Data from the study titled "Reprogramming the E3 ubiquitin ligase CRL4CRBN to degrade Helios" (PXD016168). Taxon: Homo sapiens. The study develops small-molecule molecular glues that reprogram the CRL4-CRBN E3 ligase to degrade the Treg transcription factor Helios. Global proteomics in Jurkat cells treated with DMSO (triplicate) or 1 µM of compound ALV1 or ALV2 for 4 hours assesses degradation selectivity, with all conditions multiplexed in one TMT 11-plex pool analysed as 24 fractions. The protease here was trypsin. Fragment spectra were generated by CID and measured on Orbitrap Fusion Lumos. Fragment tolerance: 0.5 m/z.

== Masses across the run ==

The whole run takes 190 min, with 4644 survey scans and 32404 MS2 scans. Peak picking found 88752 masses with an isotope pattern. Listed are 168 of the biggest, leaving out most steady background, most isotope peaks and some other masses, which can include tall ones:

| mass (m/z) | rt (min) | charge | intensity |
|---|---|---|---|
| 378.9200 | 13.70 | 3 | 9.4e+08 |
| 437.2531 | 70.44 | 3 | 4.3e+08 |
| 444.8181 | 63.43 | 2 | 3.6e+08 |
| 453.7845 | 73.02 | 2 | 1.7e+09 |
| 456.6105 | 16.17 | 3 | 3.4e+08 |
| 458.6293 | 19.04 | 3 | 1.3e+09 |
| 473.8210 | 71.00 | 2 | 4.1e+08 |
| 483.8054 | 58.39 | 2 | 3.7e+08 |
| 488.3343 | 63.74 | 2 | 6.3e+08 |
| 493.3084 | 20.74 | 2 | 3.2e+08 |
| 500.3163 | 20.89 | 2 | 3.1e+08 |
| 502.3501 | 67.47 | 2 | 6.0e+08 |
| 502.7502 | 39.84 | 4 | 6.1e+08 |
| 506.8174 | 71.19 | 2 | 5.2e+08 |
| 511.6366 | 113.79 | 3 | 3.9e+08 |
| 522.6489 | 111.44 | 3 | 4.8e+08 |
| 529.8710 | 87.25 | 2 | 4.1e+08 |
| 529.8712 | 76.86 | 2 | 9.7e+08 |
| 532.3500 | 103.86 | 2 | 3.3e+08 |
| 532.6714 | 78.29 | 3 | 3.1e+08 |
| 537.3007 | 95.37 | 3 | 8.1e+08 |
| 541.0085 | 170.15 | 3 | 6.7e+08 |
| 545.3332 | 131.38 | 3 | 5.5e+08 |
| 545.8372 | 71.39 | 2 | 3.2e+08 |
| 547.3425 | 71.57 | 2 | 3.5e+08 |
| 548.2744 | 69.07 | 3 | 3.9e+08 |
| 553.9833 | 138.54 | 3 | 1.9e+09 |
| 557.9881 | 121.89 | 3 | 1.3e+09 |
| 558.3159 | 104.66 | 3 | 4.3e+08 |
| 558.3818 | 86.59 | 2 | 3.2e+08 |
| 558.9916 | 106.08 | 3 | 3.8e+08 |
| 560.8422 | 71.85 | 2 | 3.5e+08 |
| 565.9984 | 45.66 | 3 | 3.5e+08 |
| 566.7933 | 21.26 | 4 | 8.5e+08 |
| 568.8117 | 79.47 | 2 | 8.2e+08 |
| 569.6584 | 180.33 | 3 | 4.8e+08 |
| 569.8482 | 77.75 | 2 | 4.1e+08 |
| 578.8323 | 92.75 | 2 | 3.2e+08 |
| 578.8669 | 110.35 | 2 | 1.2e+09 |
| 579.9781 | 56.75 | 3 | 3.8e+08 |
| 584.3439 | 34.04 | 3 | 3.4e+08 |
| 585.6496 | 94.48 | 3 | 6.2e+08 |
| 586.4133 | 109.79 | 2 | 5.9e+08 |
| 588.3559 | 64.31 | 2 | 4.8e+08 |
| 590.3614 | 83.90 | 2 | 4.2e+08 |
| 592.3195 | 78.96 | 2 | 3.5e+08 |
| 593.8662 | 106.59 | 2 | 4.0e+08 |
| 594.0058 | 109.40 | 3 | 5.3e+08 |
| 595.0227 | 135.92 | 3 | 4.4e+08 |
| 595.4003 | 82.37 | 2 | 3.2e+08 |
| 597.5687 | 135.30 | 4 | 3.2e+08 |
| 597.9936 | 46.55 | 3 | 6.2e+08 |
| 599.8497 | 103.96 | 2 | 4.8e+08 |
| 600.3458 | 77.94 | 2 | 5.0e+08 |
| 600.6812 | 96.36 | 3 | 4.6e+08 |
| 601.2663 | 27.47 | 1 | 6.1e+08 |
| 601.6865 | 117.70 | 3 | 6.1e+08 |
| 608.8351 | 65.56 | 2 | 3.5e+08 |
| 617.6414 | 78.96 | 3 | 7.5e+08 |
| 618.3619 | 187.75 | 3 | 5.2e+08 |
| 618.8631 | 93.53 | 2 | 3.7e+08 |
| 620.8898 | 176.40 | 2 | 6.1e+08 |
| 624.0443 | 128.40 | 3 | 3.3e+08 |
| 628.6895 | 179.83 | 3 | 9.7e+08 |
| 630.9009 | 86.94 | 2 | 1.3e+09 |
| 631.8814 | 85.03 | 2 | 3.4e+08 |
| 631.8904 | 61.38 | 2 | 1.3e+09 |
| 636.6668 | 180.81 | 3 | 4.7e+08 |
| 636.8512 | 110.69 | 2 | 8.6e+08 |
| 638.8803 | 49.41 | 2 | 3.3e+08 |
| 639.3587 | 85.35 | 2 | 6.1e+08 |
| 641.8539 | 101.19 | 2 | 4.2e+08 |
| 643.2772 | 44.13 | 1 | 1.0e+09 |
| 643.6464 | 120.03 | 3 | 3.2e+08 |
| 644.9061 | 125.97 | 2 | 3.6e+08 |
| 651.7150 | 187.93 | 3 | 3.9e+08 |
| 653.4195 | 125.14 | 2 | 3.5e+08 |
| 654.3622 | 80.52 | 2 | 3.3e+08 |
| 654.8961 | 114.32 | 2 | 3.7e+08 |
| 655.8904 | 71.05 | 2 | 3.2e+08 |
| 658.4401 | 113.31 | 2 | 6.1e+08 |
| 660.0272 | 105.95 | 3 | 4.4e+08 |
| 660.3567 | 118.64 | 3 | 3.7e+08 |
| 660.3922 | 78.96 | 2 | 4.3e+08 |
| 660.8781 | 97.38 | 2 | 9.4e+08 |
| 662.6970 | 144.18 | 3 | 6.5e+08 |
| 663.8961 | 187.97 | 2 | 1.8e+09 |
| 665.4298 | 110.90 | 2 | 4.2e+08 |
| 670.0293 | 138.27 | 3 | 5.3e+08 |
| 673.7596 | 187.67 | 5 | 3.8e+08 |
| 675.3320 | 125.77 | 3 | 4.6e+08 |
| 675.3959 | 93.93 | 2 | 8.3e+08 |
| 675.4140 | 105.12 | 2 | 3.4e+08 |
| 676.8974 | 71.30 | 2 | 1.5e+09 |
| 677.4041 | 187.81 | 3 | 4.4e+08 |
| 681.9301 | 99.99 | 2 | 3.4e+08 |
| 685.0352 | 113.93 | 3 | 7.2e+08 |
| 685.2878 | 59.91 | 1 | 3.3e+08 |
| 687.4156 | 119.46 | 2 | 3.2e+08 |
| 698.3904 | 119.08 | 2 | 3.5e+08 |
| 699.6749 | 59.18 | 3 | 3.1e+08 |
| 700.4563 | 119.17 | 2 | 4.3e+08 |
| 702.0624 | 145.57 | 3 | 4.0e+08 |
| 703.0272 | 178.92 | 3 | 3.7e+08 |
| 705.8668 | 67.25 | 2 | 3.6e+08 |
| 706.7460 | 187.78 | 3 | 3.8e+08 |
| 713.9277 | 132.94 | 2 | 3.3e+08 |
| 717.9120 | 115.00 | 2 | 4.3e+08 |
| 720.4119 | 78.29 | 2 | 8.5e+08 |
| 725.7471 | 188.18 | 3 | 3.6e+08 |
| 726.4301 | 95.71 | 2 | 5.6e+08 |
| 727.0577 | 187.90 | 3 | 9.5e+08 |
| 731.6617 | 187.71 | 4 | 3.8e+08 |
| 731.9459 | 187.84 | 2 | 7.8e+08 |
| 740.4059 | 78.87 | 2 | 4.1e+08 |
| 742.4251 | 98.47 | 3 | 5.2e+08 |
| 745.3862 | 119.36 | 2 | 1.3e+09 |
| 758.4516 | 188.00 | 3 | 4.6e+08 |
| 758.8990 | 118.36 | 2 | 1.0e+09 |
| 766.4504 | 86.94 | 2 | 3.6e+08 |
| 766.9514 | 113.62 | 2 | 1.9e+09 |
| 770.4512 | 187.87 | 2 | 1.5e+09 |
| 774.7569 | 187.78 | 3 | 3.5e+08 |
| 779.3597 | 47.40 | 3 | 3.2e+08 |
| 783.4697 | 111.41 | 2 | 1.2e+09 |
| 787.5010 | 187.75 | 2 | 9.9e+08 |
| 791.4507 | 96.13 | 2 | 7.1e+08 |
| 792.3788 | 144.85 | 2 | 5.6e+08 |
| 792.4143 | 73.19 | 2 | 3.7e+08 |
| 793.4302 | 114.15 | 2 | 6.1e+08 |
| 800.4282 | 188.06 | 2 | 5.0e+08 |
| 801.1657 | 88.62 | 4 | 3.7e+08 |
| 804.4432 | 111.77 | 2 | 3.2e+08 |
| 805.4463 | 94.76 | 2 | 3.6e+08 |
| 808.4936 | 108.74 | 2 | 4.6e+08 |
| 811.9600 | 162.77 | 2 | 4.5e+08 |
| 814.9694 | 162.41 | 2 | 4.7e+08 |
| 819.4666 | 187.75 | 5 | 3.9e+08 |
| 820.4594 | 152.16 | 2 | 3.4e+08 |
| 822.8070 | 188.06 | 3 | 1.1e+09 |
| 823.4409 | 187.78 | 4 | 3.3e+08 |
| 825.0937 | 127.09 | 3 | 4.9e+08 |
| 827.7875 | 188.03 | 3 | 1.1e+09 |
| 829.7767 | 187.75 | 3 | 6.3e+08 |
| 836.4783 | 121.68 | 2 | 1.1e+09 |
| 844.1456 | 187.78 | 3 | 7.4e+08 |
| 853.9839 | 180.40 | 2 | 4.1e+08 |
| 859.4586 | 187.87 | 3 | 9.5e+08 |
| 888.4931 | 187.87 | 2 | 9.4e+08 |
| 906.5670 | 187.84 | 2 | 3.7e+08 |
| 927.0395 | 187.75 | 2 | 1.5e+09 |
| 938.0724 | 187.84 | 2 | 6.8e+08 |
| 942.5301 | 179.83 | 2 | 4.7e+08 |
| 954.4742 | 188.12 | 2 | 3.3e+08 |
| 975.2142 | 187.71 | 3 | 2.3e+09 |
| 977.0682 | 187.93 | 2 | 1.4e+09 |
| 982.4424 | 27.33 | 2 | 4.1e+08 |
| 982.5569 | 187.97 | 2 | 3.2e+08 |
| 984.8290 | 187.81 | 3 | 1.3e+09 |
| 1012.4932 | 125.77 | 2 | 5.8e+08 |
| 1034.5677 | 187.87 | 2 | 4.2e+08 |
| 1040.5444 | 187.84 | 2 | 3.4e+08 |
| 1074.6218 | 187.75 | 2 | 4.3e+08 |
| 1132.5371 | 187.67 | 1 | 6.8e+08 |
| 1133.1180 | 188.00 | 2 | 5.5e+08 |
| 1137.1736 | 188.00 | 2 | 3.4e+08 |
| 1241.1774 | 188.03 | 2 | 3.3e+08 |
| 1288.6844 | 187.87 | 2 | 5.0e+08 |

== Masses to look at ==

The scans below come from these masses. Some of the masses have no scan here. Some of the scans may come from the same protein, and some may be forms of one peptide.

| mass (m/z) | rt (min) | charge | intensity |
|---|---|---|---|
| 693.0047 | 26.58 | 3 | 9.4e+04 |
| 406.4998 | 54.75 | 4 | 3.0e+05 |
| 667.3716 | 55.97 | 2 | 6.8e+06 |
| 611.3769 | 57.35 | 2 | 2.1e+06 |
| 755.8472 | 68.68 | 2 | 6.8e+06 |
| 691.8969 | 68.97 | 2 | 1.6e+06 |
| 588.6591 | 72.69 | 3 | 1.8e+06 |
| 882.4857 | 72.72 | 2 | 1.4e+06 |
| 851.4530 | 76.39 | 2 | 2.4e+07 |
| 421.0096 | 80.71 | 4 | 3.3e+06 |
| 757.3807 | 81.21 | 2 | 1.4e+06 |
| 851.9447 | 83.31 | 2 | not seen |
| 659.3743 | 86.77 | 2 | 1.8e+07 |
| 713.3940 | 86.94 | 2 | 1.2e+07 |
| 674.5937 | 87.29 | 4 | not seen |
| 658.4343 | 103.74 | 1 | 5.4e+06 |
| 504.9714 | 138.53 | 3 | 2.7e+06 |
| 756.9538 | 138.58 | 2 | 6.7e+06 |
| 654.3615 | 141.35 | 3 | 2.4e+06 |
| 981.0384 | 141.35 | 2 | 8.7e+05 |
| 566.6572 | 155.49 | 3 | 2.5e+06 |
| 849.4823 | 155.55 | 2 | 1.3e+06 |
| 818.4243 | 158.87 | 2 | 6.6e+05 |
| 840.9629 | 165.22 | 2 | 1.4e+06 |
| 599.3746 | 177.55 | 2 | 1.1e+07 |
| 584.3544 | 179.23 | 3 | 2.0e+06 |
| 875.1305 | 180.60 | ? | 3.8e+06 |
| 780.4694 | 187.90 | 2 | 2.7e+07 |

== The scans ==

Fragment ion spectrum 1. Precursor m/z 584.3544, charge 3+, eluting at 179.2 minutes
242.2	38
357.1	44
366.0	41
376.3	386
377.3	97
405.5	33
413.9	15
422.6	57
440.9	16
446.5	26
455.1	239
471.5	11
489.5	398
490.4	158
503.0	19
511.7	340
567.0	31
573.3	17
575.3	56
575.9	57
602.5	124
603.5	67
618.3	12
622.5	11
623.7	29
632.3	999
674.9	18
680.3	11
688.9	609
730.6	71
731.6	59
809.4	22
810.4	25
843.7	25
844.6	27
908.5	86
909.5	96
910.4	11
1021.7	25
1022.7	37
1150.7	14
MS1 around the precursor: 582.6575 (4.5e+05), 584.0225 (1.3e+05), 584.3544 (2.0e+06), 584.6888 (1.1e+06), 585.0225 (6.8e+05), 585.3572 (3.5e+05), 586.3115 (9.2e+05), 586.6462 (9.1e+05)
Top hit: (tmt)-STYNNVLQLIK(tmt) [very high]
Protein: Intermembrane lipid transfer protein VPS13A (VPS13A, Q96RL7)
Peak labels:
m/z 376.3: y1
m/z 489.5: y2
m/z 602.5: y3
m/z 730.6: y4
m/z 366.0: y4^2
m/z 843.7: y5
m/z 422.6: y5^2
m/z 809.4: b5
m/z 405.5: b5^2
m/z 908.5: b6
m/z 455.1: b6^2
m/z 1021.7: b7
m/z 511.7: b7^2
m/z 575.3: b8^2
m/z 632.3: b9^2
m/z 377.3: y1 iso1
m/z 490.4: y2 iso1

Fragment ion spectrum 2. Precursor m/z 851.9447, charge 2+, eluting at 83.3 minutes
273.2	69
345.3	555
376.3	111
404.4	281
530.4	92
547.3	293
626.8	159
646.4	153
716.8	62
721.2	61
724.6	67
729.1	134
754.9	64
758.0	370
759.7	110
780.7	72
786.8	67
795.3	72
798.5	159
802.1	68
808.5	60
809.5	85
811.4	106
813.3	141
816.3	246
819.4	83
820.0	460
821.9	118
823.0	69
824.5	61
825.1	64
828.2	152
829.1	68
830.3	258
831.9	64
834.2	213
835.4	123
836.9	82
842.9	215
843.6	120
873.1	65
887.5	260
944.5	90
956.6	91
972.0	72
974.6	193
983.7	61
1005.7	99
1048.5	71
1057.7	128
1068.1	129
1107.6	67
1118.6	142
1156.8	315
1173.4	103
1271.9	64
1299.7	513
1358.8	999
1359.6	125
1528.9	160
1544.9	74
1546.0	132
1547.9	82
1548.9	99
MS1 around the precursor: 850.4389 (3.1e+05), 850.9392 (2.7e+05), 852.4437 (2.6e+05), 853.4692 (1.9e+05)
Top hit: (tmt)-N(deam)SDVLQSPLDSAAR [very high]
Protein: Procollagen galactosyltransferase 1 (COLGALT1, Q8NBJ5)
Peak labels:
m/z 944.5: y9
m/z 1057.7: y10
m/z 1156.8: y11
m/z 1358.8: y13
m/z 345.3: b1
m/z 547.3: b3
m/z 646.4: b4
m/z 759.7: b5
m/z 887.5: b6
m/z 974.6: b7
m/z 1299.7: b10
m/z 1528.9: b13
m/z 798.5: y8-H2O
m/z 530.4: b3-NH3
m/z 956.6: b7-H2O
m/z 404.4: y4 or a2
m/z 842.9: parent-H2O^2
m/z 1359.6: y13 iso1

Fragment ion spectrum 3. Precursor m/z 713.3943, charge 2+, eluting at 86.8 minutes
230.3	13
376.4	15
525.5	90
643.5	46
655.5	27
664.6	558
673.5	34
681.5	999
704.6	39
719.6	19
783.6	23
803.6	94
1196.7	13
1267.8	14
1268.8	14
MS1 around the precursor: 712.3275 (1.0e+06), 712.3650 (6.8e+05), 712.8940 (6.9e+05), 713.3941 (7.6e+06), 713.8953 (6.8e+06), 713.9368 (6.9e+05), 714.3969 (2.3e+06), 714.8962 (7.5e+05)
Top hit: (tmt)-PGGSDFLM(ox)K(tmt) [moderate]
Protein: Alpha-endosulfine (ENSA, O43768), if the peptide is right
Peak labels:
m/z 376.4: y1
m/z 783.6: y4
m/z 643.5: b5
m/z 704.6: parent-H2O^2

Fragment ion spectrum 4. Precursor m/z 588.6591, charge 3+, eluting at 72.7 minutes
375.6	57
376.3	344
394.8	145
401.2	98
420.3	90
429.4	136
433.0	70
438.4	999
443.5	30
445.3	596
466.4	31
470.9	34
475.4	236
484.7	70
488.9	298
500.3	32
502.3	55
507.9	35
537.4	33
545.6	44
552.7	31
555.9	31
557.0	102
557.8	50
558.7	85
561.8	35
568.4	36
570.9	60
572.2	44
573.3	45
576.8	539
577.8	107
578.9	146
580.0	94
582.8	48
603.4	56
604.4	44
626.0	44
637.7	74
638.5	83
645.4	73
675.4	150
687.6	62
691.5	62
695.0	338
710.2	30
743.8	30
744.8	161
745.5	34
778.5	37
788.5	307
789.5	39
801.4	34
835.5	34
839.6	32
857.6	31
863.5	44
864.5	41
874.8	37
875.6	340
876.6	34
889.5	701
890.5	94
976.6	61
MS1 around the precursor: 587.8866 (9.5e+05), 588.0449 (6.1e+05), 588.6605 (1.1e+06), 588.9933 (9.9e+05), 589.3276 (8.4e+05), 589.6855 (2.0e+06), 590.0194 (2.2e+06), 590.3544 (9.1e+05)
Top hit: (tmt)-GEC(cam)VITPSTDVK(tmt) [very high]
Protein: Serine/threonine-protein kinase/endoribonuclease IRE1 (ERN1, O75460)
Peak labels:
m/z 376.3: y1
m/z 475.4: y2
m/z 691.5: y4
m/z 778.5: y5
m/z 875.6: y6
m/z 438.4: y6^2
m/z 976.6: y7
m/z 488.9: y7^2
m/z 545.6: y8^2
m/z 675.4: b4
m/z 788.5: b5
m/z 394.8: b5^2
m/z 889.5: b6
m/z 445.3: b6^2
m/z 695.0: b11^2
m/z 429.4: y6-H2O^2
m/z 578.9: b9-H2O^2
m/z 789.5: b5 iso1
m/z 876.6: y6 iso1
m/z 890.5: b6 iso1

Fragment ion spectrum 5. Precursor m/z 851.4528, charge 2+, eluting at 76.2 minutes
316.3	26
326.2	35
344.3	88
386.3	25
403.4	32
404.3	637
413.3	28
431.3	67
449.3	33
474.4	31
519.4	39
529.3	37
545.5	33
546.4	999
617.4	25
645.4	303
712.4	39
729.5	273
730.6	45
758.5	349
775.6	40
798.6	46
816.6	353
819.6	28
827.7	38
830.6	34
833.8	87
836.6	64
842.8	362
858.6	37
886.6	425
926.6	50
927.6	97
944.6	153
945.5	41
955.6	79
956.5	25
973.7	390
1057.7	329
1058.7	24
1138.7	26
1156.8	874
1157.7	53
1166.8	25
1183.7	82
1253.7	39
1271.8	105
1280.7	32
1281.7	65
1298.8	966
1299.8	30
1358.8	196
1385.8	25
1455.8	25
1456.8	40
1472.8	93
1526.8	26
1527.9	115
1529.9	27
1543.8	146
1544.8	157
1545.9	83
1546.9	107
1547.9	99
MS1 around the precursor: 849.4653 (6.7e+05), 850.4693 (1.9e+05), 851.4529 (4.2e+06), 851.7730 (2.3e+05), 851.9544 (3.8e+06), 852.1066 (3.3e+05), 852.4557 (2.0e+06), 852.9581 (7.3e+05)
Compared with scan 2, the neutral mass is about 0.98 Da lighter. The peaks in common include scan 2's y9, y10, y11 and y13.
Top hit: (tmt)-NSDVLQSPLDSAAR [very high]
Protein: Procollagen galactosyltransferase 1 (COLGALT1, Q8NBJ5)
Peak labels:
m/z 404.3: y4
m/z 519.4: y5
m/z 729.5: y7
m/z 816.6: y8
m/z 944.6: y9
m/z 1057.7: y10
m/z 1156.8: y11
m/z 1271.8: y12
m/z 1358.8: y13
m/z 344.3: b1
m/z 431.3: b2
m/z 546.4: b3
m/z 645.4: b4
m/z 758.5: b5
m/z 886.6: b6
m/z 973.7: b7
m/z 1183.7: b9
m/z 1298.8: b10
m/z 1385.8: b11
m/z 1456.8: b12
m/z 1527.9: b13
m/z 386.3: y4-H2O
m/z 712.4: y7-NH3
m/z 798.6: y8-H2O
m/z 926.6: y9-H2O
m/z 927.6: y9-NH3
m/z 1138.7: y11-H2O
m/z 1253.7: y12-H2O
m/z 413.3: b2-H2O
m/z 529.3: b3-NH3
m/z 955.6: b7-H2O
m/z 1166.8: b9-NH3
m/z 1280.7: b10-H2O
m/z 1281.7: b10-NH3
m/z 316.3: a1
m/z 403.4: a2
m/z 617.4: a4
m/z 858.6: a6
m/z 842.8: parent-H2O^2
m/z 945.5: y9 iso1
m/z 1058.7: y10 iso1
m/z 1157.7: y11 iso1
m/z 1299.8: b10 iso1

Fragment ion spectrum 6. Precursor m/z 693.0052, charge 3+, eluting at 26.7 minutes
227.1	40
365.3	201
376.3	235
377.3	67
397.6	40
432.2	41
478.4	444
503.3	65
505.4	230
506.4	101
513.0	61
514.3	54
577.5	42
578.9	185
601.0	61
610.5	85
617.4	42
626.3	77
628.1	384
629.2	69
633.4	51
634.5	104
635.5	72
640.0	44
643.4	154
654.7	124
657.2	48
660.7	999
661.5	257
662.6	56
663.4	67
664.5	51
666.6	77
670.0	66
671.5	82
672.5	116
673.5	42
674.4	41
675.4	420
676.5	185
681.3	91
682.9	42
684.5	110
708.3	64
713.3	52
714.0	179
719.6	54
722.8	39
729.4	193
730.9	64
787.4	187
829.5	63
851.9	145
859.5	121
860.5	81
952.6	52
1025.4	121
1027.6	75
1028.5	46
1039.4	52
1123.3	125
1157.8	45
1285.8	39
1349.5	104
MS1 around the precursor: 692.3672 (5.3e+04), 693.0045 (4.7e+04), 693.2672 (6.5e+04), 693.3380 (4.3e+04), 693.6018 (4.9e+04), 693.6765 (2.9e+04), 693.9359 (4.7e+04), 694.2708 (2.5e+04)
Top hit: (tmt)-QEEENPAEETGEEK(tmt) [very high]
Protein: Alpha-endosulfine (ENSA, O43768)
Peak labels:
m/z 376.3: y1
m/z 505.4: y2
m/z 634.5: y3
m/z 859.5: b5
m/z 1027.6: b7
m/z 514.3: b7^2
m/z 578.9: b8^2
m/z 1285.8: b9
m/z 643.4: b9^2
m/z 617.4: y3-NH3
m/z 377.3: y1 iso1
m/z 506.4: y2 iso1
m/z 1028.5: b7 iso1

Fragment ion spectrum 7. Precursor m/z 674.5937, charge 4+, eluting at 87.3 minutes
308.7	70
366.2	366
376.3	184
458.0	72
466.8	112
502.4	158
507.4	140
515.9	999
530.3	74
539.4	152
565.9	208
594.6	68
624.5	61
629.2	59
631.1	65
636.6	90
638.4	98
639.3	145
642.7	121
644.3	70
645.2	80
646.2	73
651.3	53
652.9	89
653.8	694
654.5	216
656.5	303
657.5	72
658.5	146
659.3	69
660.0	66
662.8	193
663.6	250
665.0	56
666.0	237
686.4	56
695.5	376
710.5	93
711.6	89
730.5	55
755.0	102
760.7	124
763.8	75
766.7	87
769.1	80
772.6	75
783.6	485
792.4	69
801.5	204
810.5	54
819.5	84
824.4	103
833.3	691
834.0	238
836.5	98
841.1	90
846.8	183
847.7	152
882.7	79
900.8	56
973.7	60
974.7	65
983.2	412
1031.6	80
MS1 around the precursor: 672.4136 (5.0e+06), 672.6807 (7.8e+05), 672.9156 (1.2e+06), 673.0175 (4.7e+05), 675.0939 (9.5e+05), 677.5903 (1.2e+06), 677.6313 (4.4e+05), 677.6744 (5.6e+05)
Top hit: (tmt)-DRDDNSVVGSDFEPWTNK(tmt)R [very high]
Protein: VPS35 endosomal protein-sorting factor-like (VPS35L, Q7Z3J2)
Peak labels:
m/z 515.9: y6^2
m/z 653.8: y8^2
m/z 755.0: y10^2
m/z 783.6: y11^2
m/z 882.7: y13^2
m/z 983.2: y15^2
m/z 308.7: b3^2
m/z 366.2: b4^2
m/z 466.8: b6^2
m/z 1031.6: b7
m/z 565.9: b8^2
m/z 594.6: b9^2
m/z 695.5: b11^2
m/z 769.1: b12^2
m/z 730.5: y4-NH3
m/z 833.3: y12^2 or b13^2

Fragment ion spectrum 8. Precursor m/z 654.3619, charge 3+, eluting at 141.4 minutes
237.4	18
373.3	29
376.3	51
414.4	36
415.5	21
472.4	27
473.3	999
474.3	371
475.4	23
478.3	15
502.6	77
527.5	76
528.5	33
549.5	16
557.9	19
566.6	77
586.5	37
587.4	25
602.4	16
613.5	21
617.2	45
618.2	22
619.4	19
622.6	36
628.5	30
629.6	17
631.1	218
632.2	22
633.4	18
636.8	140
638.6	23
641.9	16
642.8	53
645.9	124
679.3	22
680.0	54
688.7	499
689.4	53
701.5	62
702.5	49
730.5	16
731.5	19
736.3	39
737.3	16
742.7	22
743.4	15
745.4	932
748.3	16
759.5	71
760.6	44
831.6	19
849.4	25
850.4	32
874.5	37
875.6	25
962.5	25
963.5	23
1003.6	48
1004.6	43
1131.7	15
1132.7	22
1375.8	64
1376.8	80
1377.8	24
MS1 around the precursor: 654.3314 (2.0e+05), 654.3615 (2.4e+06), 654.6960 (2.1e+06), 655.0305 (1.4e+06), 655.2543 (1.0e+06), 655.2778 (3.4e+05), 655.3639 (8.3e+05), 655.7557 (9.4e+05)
Top hit: (tmt)-AILTMDEQEDLPK(tmt) [very high]
Protein: Disheveled-associated activator of morphogenesis 1 (DAAM1, Q9Y4D1)
Peak labels:
m/z 376.3: y1
m/z 473.3: y2
m/z 586.5: y3
m/z 701.5: y4
m/z 414.4: b2
m/z 527.5: b3
m/z 628.5: b4
m/z 759.5: b5
m/z 874.5: b6
m/z 1003.6: b7
m/z 1131.7: b8
m/z 631.1: b9^2
m/z 1375.8: b10
m/z 688.7: b10^2
m/z 679.3: b10-H2O^2
m/z 474.3: y2 iso1
m/z 528.5: b3 iso1
m/z 760.6: b5 iso1
m/z 875.6: b6 iso1

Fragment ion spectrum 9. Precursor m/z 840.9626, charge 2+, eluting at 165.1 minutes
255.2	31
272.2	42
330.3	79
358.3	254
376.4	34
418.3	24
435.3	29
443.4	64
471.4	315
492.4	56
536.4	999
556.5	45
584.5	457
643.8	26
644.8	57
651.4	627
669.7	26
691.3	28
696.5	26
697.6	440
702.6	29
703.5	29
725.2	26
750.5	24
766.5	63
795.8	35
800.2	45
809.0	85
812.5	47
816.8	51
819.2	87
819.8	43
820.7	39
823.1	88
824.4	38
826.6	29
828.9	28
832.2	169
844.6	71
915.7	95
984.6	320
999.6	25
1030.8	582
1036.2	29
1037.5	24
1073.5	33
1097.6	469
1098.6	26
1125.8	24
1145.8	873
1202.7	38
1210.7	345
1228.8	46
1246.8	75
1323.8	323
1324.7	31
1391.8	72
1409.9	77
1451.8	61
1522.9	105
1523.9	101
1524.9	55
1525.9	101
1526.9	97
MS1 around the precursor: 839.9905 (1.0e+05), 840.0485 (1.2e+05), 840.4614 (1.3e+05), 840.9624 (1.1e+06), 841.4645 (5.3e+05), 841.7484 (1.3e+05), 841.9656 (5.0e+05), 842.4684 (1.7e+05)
Top hit: (tmt)-QLIIFADDTYPR [very high]
Protein: Splicing factor 3B subunit 3 (SF3B3, Q15393)
Peak labels:
m/z 272.2: y2
m/z 435.3: y3
m/z 536.4: y4
m/z 651.4: y5
m/z 766.5: y6
m/z 984.6: y8
m/z 1097.6: y9
m/z 1210.7: y10
m/z 1323.8: y11
m/z 358.3: b1
m/z 471.4: b2
m/z 584.5: b3
m/z 697.6: b4
m/z 844.6: b5
m/z 915.7: b6
m/z 1030.8: b7
m/z 1145.8: b8
m/z 1246.8: b9
m/z 1409.9: b10
m/z 255.2: y2-NH3
m/z 418.3: y3-NH3
m/z 826.6: b5-H2O
m/z 1228.8: b9-H2O
m/z 1391.8: b10-H2O
m/z 330.3: a1
m/z 443.4: a2
m/z 556.5: a3
m/z 669.7: a4
m/z 816.8: a5
m/z 832.2: parent-H2O^2
m/z 1098.6: y9 iso1
m/z 1324.7: y11 iso1

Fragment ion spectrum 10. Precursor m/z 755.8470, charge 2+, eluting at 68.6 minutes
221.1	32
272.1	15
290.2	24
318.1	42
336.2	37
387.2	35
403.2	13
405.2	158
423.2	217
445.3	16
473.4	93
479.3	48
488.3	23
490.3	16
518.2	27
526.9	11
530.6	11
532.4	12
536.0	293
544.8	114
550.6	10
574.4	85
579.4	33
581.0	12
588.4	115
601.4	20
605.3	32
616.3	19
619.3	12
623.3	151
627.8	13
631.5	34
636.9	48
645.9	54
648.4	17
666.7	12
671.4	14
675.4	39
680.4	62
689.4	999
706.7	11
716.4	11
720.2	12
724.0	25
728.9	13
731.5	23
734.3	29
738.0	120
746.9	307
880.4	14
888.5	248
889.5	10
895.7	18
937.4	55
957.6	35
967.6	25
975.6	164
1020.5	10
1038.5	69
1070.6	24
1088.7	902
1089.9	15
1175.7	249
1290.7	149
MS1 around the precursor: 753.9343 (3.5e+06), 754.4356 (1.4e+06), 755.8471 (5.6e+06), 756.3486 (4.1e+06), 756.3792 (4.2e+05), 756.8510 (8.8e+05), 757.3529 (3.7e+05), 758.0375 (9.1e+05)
Top hit: (tmt)-GWTGQESLSDSD [very high]
Protein: Serine hydroxymethyltransferase, mitochondrial (SHMT2, P34897)
Peak labels:
m/z 221.1: y2
m/z 336.2: y3
m/z 423.2: y4
m/z 623.3: y6
m/z 937.4: y9
m/z 1038.5: y10
m/z 473.4: b2
m/z 574.4: b3
m/z 631.5: b4
m/z 888.5: b6
m/z 975.6: b7
m/z 1088.7: b8
m/z 1175.7: b9
m/z 1290.7: b10
m/z 318.1: y3-H2O
m/z 405.2: y4-H2O
m/z 518.2: y5-H2O
m/z 605.3: y6-H2O
m/z 734.3: y7-H2O
m/z 957.6: b7-H2O
m/z 1070.6: b8-H2O
m/z 731.5: a5
m/z 746.9: parent-H2O^2
m/z 889.5: b6 iso1

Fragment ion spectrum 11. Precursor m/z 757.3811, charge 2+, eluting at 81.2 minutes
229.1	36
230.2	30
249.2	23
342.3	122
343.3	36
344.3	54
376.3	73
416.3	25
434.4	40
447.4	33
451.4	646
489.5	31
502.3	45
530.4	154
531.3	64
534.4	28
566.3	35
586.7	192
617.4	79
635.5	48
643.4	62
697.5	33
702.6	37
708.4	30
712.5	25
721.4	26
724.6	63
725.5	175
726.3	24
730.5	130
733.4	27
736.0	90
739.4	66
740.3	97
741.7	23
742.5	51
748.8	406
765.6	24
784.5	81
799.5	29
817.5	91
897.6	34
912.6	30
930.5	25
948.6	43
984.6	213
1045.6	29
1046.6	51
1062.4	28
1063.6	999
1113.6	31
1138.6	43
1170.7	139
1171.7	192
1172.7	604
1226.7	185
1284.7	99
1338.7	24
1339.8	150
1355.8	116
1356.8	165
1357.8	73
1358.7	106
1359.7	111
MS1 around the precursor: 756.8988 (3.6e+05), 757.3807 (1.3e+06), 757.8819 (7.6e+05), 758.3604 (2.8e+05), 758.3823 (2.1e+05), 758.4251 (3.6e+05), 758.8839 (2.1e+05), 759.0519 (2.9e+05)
Top hit: (tmt)-NGESLSMDYIR [very high]
Protein: Intermembrane lipid transfer protein VPS13A (VPS13A, Q96RL7)
Peak labels:
m/z 451.4: y3
m/z 566.3: y4
m/z 697.5: y5
m/z 784.5: y6
m/z 897.6: y7
m/z 984.6: y8
m/z 1113.6: y9
m/z 1170.7: y10
m/z 344.3: b1
m/z 530.4: b3
m/z 617.4: b4
m/z 730.5: b5
m/z 817.5: b6
m/z 948.6: b7
m/z 1063.6: b8
m/z 1226.7: b9
m/z 1339.8: b10
m/z 434.4: y3-NH3
m/z 712.5: b5-H2O
m/z 799.5: b6-H2O
m/z 930.5: b7-H2O
m/z 1045.6: b8-H2O
m/z 1046.6: b8-NH3
m/z 502.3: a3
m/z 702.6: a5
m/z 748.8: parent-H2O^2
m/z 531.3: b3 iso1

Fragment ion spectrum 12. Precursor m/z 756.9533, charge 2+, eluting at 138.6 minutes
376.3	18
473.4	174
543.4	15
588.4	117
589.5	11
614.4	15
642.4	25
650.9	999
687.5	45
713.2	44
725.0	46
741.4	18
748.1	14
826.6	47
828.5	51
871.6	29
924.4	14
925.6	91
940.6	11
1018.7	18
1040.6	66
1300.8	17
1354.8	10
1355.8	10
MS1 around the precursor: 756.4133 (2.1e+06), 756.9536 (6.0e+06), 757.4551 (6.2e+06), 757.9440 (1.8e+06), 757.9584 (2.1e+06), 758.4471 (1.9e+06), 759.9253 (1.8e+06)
Top hit: IVPGQFLAVDPK(tmt) [very high]
Protein: Splicing factor 3B subunit 3 (SF3B3, Q15393)
Peak labels:
m/z 376.3: y1
m/z 473.4: y2
m/z 588.4: y3
m/z 687.5: y4
m/z 871.6: y6
m/z 650.9: y10^2
m/z 642.4: b6
m/z 826.6: b8
m/z 925.6: b9
m/z 1040.6: b10
m/z 589.5: y3 iso1

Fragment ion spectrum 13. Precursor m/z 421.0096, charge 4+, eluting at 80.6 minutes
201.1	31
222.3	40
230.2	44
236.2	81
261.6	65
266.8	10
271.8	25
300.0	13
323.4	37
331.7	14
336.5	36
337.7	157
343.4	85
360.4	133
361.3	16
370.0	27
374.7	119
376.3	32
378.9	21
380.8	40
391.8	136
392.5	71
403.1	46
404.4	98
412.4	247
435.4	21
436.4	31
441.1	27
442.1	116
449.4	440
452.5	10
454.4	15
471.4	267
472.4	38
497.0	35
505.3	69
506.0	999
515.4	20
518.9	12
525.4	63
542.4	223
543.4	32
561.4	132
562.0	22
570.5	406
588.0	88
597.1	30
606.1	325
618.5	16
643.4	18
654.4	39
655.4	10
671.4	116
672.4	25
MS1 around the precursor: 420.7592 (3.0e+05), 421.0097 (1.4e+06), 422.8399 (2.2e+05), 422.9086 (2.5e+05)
Top hit: (tmt)-LQAELDHLRK(tmt) [very high]
Protein: Genetic suppressor element 1 (GSE1, Q14687)
Peak labels:
m/z 376.3: y1
m/z 391.8: y4^2
m/z 449.4: y5^2
m/z 506.0: y6^2
m/z 337.7: y6^3
m/z 570.5: y7^2
m/z 606.1: y8^2
m/z 404.4: y8^3
m/z 343.4: b1
m/z 471.4: b2
m/z 236.2: b2^2
m/z 542.4: b3
m/z 671.4: b4
m/z 561.4: y7-H2O^2
m/z 525.4: b3-NH3
m/z 654.4: b4-NH3
m/z 472.4: b2 iso1
m/z 543.4: b3 iso1
m/z 655.4: b4-NH3 iso1
m/z 672.4: b4 iso1

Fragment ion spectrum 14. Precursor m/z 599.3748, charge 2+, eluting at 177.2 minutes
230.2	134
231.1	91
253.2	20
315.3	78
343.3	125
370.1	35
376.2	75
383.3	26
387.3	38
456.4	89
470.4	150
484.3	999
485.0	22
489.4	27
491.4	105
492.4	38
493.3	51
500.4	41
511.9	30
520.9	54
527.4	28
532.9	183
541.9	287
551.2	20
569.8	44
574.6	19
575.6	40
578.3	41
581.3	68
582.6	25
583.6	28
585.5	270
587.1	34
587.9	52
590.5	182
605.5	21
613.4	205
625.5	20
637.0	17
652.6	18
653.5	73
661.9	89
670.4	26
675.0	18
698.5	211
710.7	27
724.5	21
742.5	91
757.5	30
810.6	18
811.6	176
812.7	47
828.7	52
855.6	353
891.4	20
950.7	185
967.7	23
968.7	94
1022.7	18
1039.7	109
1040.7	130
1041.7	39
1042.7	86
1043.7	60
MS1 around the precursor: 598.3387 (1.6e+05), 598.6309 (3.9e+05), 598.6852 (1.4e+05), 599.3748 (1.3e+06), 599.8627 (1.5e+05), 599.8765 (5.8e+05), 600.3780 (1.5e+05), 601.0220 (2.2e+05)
Top hit: (tmt)-ILELLRPD [very high]
Protein: Splicing factor 3B subunit 3 (SF3B3, Q15393)
Peak labels:
m/z 231.1: y2
m/z 387.3: y3
m/z 500.4: y4
m/z 613.4: y5
m/z 742.5: y6
m/z 855.6: y7
m/z 343.3: b1
m/z 456.4: b2
m/z 585.5: b3
m/z 698.5: b4
m/z 811.6: b5
m/z 967.7: b6
m/z 484.3: b6^2
m/z 532.9: b7^2
m/z 370.1: y3-NH3
m/z 724.5: y6-H2O
m/z 950.7: b6-NH3
m/z 315.3: a1
m/z 590.5: parent-H2O^2
m/z 812.7: b5 iso1

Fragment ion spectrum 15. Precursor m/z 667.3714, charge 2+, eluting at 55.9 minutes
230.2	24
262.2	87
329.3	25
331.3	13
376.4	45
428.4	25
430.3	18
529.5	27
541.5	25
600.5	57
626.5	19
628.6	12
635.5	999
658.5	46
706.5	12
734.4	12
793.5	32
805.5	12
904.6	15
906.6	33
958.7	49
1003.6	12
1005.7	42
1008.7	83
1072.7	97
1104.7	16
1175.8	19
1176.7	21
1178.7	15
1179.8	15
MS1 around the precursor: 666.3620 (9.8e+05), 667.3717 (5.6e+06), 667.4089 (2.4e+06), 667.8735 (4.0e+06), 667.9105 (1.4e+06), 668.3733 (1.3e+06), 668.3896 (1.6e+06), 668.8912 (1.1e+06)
Top hit: (tmt)-TVVAPM(ox)LDSR [very high]
Protein: Procollagen galactosyltransferase 1 (COLGALT1, Q8NBJ5)
Peak labels:
m/z 262.2: y2
m/z 331.3: b1
m/z 430.3: b2
m/z 529.5: b3
m/z 600.5: b4
m/z 1072.7: b8
m/z 658.5: parent-H2O^2

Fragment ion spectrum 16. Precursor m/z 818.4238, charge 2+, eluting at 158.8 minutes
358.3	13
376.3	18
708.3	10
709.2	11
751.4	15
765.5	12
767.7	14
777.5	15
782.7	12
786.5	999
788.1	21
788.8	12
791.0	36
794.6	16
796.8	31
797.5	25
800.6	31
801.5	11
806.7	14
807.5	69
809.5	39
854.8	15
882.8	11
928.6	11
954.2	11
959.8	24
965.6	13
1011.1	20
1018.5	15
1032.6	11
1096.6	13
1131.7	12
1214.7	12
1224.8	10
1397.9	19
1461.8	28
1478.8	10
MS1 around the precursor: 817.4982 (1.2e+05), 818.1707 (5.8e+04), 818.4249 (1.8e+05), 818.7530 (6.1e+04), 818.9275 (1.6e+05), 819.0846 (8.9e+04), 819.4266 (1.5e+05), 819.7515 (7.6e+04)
Top hit: (tmt)-QM(ox)LFYVTAFDR [high]
Protein: E3 ubiquitin-protein ligase TRIP12 (TRIP12, Q14669)
Peak labels:
m/z 1461.8: b10
m/z 809.5: parent-H2O^2

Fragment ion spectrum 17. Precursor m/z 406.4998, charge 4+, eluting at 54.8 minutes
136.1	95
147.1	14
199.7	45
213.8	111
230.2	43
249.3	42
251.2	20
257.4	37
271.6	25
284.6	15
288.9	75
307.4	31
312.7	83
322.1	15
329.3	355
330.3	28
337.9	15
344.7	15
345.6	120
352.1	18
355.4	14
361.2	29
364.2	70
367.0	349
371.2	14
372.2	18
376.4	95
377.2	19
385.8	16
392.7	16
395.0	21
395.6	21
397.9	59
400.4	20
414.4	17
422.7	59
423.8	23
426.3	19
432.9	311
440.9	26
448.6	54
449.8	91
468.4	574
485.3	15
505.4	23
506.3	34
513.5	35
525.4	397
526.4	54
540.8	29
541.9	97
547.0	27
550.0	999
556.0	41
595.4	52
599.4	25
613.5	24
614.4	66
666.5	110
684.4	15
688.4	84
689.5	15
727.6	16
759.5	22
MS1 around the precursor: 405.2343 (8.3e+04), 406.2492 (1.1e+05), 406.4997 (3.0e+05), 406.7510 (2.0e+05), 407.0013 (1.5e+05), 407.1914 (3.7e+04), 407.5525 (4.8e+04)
Top hit: (tmt)-VPVYAHITHK(tmt) [very high]
Protein: DDB1- and CUL4-associated factor 12 (DCAF12, Q5T6F0)
Peak labels:
m/z 376.4: y1
m/z 513.5: y2
m/z 614.4: y3
m/z 432.9: y5^2
m/z 468.4: y6^2
m/z 312.7: y6^3
m/z 550.0: y7^2
m/z 367.0: y7^3
m/z 599.4: y8^2
m/z 329.3: b1
m/z 213.8: b2^2
m/z 525.4: b3
m/z 688.4: b4
m/z 759.5: b5
m/z 505.4: b7^2
m/z 556.0: b8^2
m/z 136.1: Imm-Y
m/z 377.2: y1 iso1
m/z 526.4: b3 iso1
m/z 689.5: b4 iso1

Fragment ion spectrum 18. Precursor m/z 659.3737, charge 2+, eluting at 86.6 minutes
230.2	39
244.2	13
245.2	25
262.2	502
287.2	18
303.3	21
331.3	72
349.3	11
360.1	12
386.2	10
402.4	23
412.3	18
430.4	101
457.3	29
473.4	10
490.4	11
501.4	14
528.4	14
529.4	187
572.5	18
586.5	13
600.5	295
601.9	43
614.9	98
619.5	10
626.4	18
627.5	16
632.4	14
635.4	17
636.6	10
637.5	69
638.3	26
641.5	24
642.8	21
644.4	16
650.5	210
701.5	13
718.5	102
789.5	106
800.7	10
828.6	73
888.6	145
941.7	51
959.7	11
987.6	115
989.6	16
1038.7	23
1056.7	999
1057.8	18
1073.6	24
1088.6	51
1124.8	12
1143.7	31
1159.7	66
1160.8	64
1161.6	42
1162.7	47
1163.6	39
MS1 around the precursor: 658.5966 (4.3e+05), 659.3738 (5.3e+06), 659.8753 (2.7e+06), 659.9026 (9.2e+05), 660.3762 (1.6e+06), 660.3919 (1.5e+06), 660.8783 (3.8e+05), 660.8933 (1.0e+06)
Against scan 15, the neutral mass is about 16.00 Da lighter. Recurring here: that scan's b1, b2, b3, b4 and y2. Moved by the same mass: scan 15's b8 to 1056.7.
Top hit: (tmt)-TVVAPMLDSR [very high]
Protein: Procollagen galactosyltransferase 1 (COLGALT1, Q8NBJ5)
Peak labels:
m/z 262.2: y2
m/z 490.4: y4
m/z 718.5: y6
m/z 789.5: y7
m/z 888.6: y8
m/z 987.6: y9
m/z 331.3: b1
m/z 430.4: b2
m/z 529.4: b3
m/z 600.5: b4
m/z 828.6: b6
m/z 941.7: b7
m/z 1056.7: b8
m/z 1143.7: b9
m/z 245.2: y2-NH3
m/z 1038.7: b8-H2O
m/z 303.3: a1
m/z 402.4: a2
m/z 650.5: parent-H2O^2
m/z 1057.8: b8 iso1

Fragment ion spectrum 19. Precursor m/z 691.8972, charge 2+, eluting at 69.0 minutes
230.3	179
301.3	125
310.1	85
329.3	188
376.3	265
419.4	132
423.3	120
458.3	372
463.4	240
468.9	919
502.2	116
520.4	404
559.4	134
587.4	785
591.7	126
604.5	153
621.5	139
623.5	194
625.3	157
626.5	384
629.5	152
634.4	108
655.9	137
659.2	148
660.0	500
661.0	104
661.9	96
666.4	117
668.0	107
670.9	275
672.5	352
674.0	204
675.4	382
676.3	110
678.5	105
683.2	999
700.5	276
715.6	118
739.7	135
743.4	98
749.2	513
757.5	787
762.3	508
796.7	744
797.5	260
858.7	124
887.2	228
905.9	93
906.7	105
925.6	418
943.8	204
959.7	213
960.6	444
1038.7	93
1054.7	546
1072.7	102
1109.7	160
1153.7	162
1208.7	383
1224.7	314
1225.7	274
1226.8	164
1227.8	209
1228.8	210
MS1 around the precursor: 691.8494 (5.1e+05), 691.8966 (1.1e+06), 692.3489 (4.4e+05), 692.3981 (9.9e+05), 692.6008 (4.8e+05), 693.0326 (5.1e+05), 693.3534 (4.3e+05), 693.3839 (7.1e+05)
Top hit: (tmt)-VEELGPPSAVR [very high]
Protein: PHD finger protein 1 (PHF1, O43189)
Peak labels:
m/z 626.5: y6
m/z 796.7: y8
m/z 925.6: y9
m/z 463.4: y9^2
m/z 1054.7: y10
m/z 329.3: b1
m/z 458.3: b2
m/z 587.4: b3
m/z 700.5: b4
m/z 757.5: b5
m/z 1038.7: b8
m/z 1109.7: b9
m/z 1208.7: b10
m/z 666.4: y7-NH3
m/z 301.3: a1
m/z 559.4: a3
m/z 672.5: a4
m/z 683.2: parent-H2O^2
m/z 797.5: y8 iso1

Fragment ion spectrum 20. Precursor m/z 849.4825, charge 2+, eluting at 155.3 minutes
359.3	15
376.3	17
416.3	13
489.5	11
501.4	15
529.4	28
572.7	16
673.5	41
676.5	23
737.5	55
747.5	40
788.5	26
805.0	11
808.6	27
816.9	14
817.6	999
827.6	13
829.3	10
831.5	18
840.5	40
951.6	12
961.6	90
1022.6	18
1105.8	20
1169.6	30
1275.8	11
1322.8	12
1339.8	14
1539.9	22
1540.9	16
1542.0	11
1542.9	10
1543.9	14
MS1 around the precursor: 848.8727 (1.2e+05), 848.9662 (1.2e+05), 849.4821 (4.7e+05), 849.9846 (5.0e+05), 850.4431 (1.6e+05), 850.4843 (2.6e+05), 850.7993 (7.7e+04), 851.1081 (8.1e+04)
Top hit: (tmt)-EGIFAVDTM(ox)LK(tmt) [very high]
Protein: E3 ubiquitin-protein ligase TRIP12 (TRIP12, Q14669)
Peak labels:
m/z 376.3: y1
m/z 489.5: y2
m/z 737.5: y4
m/z 1169.6: y8
m/z 416.3: b2
m/z 529.4: b3
m/z 676.5: b4
m/z 747.5: b5
m/z 961.6: b7
m/z 501.4: a3
m/z 840.5: parent-H2O^2

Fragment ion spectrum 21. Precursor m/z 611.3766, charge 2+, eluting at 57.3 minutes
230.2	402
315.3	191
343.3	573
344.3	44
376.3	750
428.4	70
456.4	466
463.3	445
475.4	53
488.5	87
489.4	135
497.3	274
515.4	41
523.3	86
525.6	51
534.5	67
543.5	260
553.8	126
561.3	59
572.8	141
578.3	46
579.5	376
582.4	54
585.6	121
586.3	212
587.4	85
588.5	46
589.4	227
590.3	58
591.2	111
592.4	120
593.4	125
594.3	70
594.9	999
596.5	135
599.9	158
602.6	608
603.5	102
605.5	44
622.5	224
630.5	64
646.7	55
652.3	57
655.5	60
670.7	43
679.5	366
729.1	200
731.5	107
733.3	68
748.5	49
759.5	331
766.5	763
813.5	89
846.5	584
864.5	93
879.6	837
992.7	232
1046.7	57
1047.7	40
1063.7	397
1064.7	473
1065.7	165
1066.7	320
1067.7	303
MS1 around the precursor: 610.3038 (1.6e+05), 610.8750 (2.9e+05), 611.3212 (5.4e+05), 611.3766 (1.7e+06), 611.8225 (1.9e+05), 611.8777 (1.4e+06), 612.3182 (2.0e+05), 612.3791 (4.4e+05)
Top hit: (tmt)-LLSSESK(tmt) [very high]
Protein: TBC1 domain family member 1 (TBC1D1, Q86TI0)
Peak labels:
m/z 376.3: y1
m/z 463.3: y2
m/z 592.4: y3
m/z 679.5: y4
m/z 766.5: y5
m/z 879.6: y6
m/z 343.3: b1
m/z 456.4: b2
m/z 543.5: b3
m/z 630.5: b4
m/z 759.5: b5
m/z 846.5: b6
m/z 748.5: y5-H2O
m/z 315.3: a1
m/z 428.4: a2
m/z 515.4: a3
m/z 731.5: a5
m/z 602.6: parent-H2O^2

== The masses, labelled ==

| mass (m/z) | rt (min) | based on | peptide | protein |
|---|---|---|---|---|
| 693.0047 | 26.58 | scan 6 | (tmt)-QEEENPAEETGEEK(tmt) | ENSA |
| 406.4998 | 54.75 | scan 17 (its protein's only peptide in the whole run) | (tmt)-VPVYAHITHK(tmt) | DCAF12 (rests on one peptide) |
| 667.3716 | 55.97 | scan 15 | (tmt)-TVVAPM(ox)LDSR | COLGALT1 |
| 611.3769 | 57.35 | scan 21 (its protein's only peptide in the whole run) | (tmt)-LLSSESK(tmt) | TBC1D1 (rests on one peptide) |
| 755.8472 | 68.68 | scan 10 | (tmt)-GWTGQESLSDSD | SHMT2 |
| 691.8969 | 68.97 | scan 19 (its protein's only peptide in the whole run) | (tmt)-VEELGPPSAVR | PHF1 (rests on one peptide) |
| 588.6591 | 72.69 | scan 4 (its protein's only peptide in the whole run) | (tmt)-GEC(cam)VITPSTDVK(tmt) | ERN1 (rests on one peptide) |
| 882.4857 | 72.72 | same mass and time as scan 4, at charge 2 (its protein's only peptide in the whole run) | (tmt)-GEC(cam)VITPSTDVK(tmt) | ERN1 (rests on one peptide) |
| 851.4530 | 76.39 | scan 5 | (tmt)-NSDVLQSPLDSAAR | COLGALT1 |
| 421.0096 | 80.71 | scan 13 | (tmt)-LQAELDHLRK(tmt) | GSE1 |
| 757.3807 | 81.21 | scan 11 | (tmt)-NGESLSMDYIR | VPS13A |
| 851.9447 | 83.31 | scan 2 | (tmt)-N(deam)SDVLQSPLDSAAR | COLGALT1 |
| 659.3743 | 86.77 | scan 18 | (tmt)-TVVAPMLDSR | COLGALT1 |
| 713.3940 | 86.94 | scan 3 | (tmt)-PGGSDFLM(ox)K(tmt) (uncertain) | ENSA, if the peptide is right |
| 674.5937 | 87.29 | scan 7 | (tmt)-DRDDNSVVGSDFEPWTNK(tmt)R | VPS35L |
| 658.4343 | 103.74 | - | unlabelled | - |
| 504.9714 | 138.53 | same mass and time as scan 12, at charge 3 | IVPGQFLAVDPK(tmt) | SF3B3 |
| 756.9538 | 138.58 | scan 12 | IVPGQFLAVDPK(tmt) | SF3B3 |
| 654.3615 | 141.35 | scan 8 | (tmt)-AILTMDEQEDLPK(tmt) | DAAM1 |
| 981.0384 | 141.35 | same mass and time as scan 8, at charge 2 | (tmt)-AILTMDEQEDLPK(tmt) | DAAM1 |
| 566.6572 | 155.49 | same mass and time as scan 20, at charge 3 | (tmt)-EGIFAVDTM(ox)LK(tmt) | TRIP12 |
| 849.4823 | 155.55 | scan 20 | (tmt)-EGIFAVDTM(ox)LK(tmt) | TRIP12 |
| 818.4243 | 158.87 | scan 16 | (tmt)-QM(ox)LFYVTAFDR | TRIP12 |
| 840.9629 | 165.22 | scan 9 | (tmt)-QLIIFADDTYPR | SF3B3 |
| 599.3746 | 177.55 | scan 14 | (tmt)-ILELLRPD | SF3B3 |
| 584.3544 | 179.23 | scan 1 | (tmt)-STYNNVLQLIK(tmt) | VPS13A |
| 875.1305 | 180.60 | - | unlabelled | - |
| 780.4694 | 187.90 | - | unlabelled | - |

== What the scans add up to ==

- Scans 1 and 11: 2 peptides of Intermembrane lipid transfer protein VPS13A (VPS13A, Q96RL7). These scans cover residues 978-988 and 1911-1921 of its 3174 residues.
- Scans 2, 5, 15 and 18: 2 peptides of Procollagen galactosyltransferase 1 (COLGALT1, Q8NBJ5). These scans cover residues 186-195 and 606-619 of its 622 residues.
- Scans 9, 12 and 14: 3 peptides of Splicing factor 3B subunit 3 (SF3B3, Q15393). These scans cover residues 37-44, 115-126 and 1020-1031 of its 1217 residues.
- Scans 16 and 20: 2 peptides of E3 ubiquitin-protein ligase TRIP12 (TRIP12, Q14669). These scans cover residues 741-751 and 1548-1558 of its 1992 residues.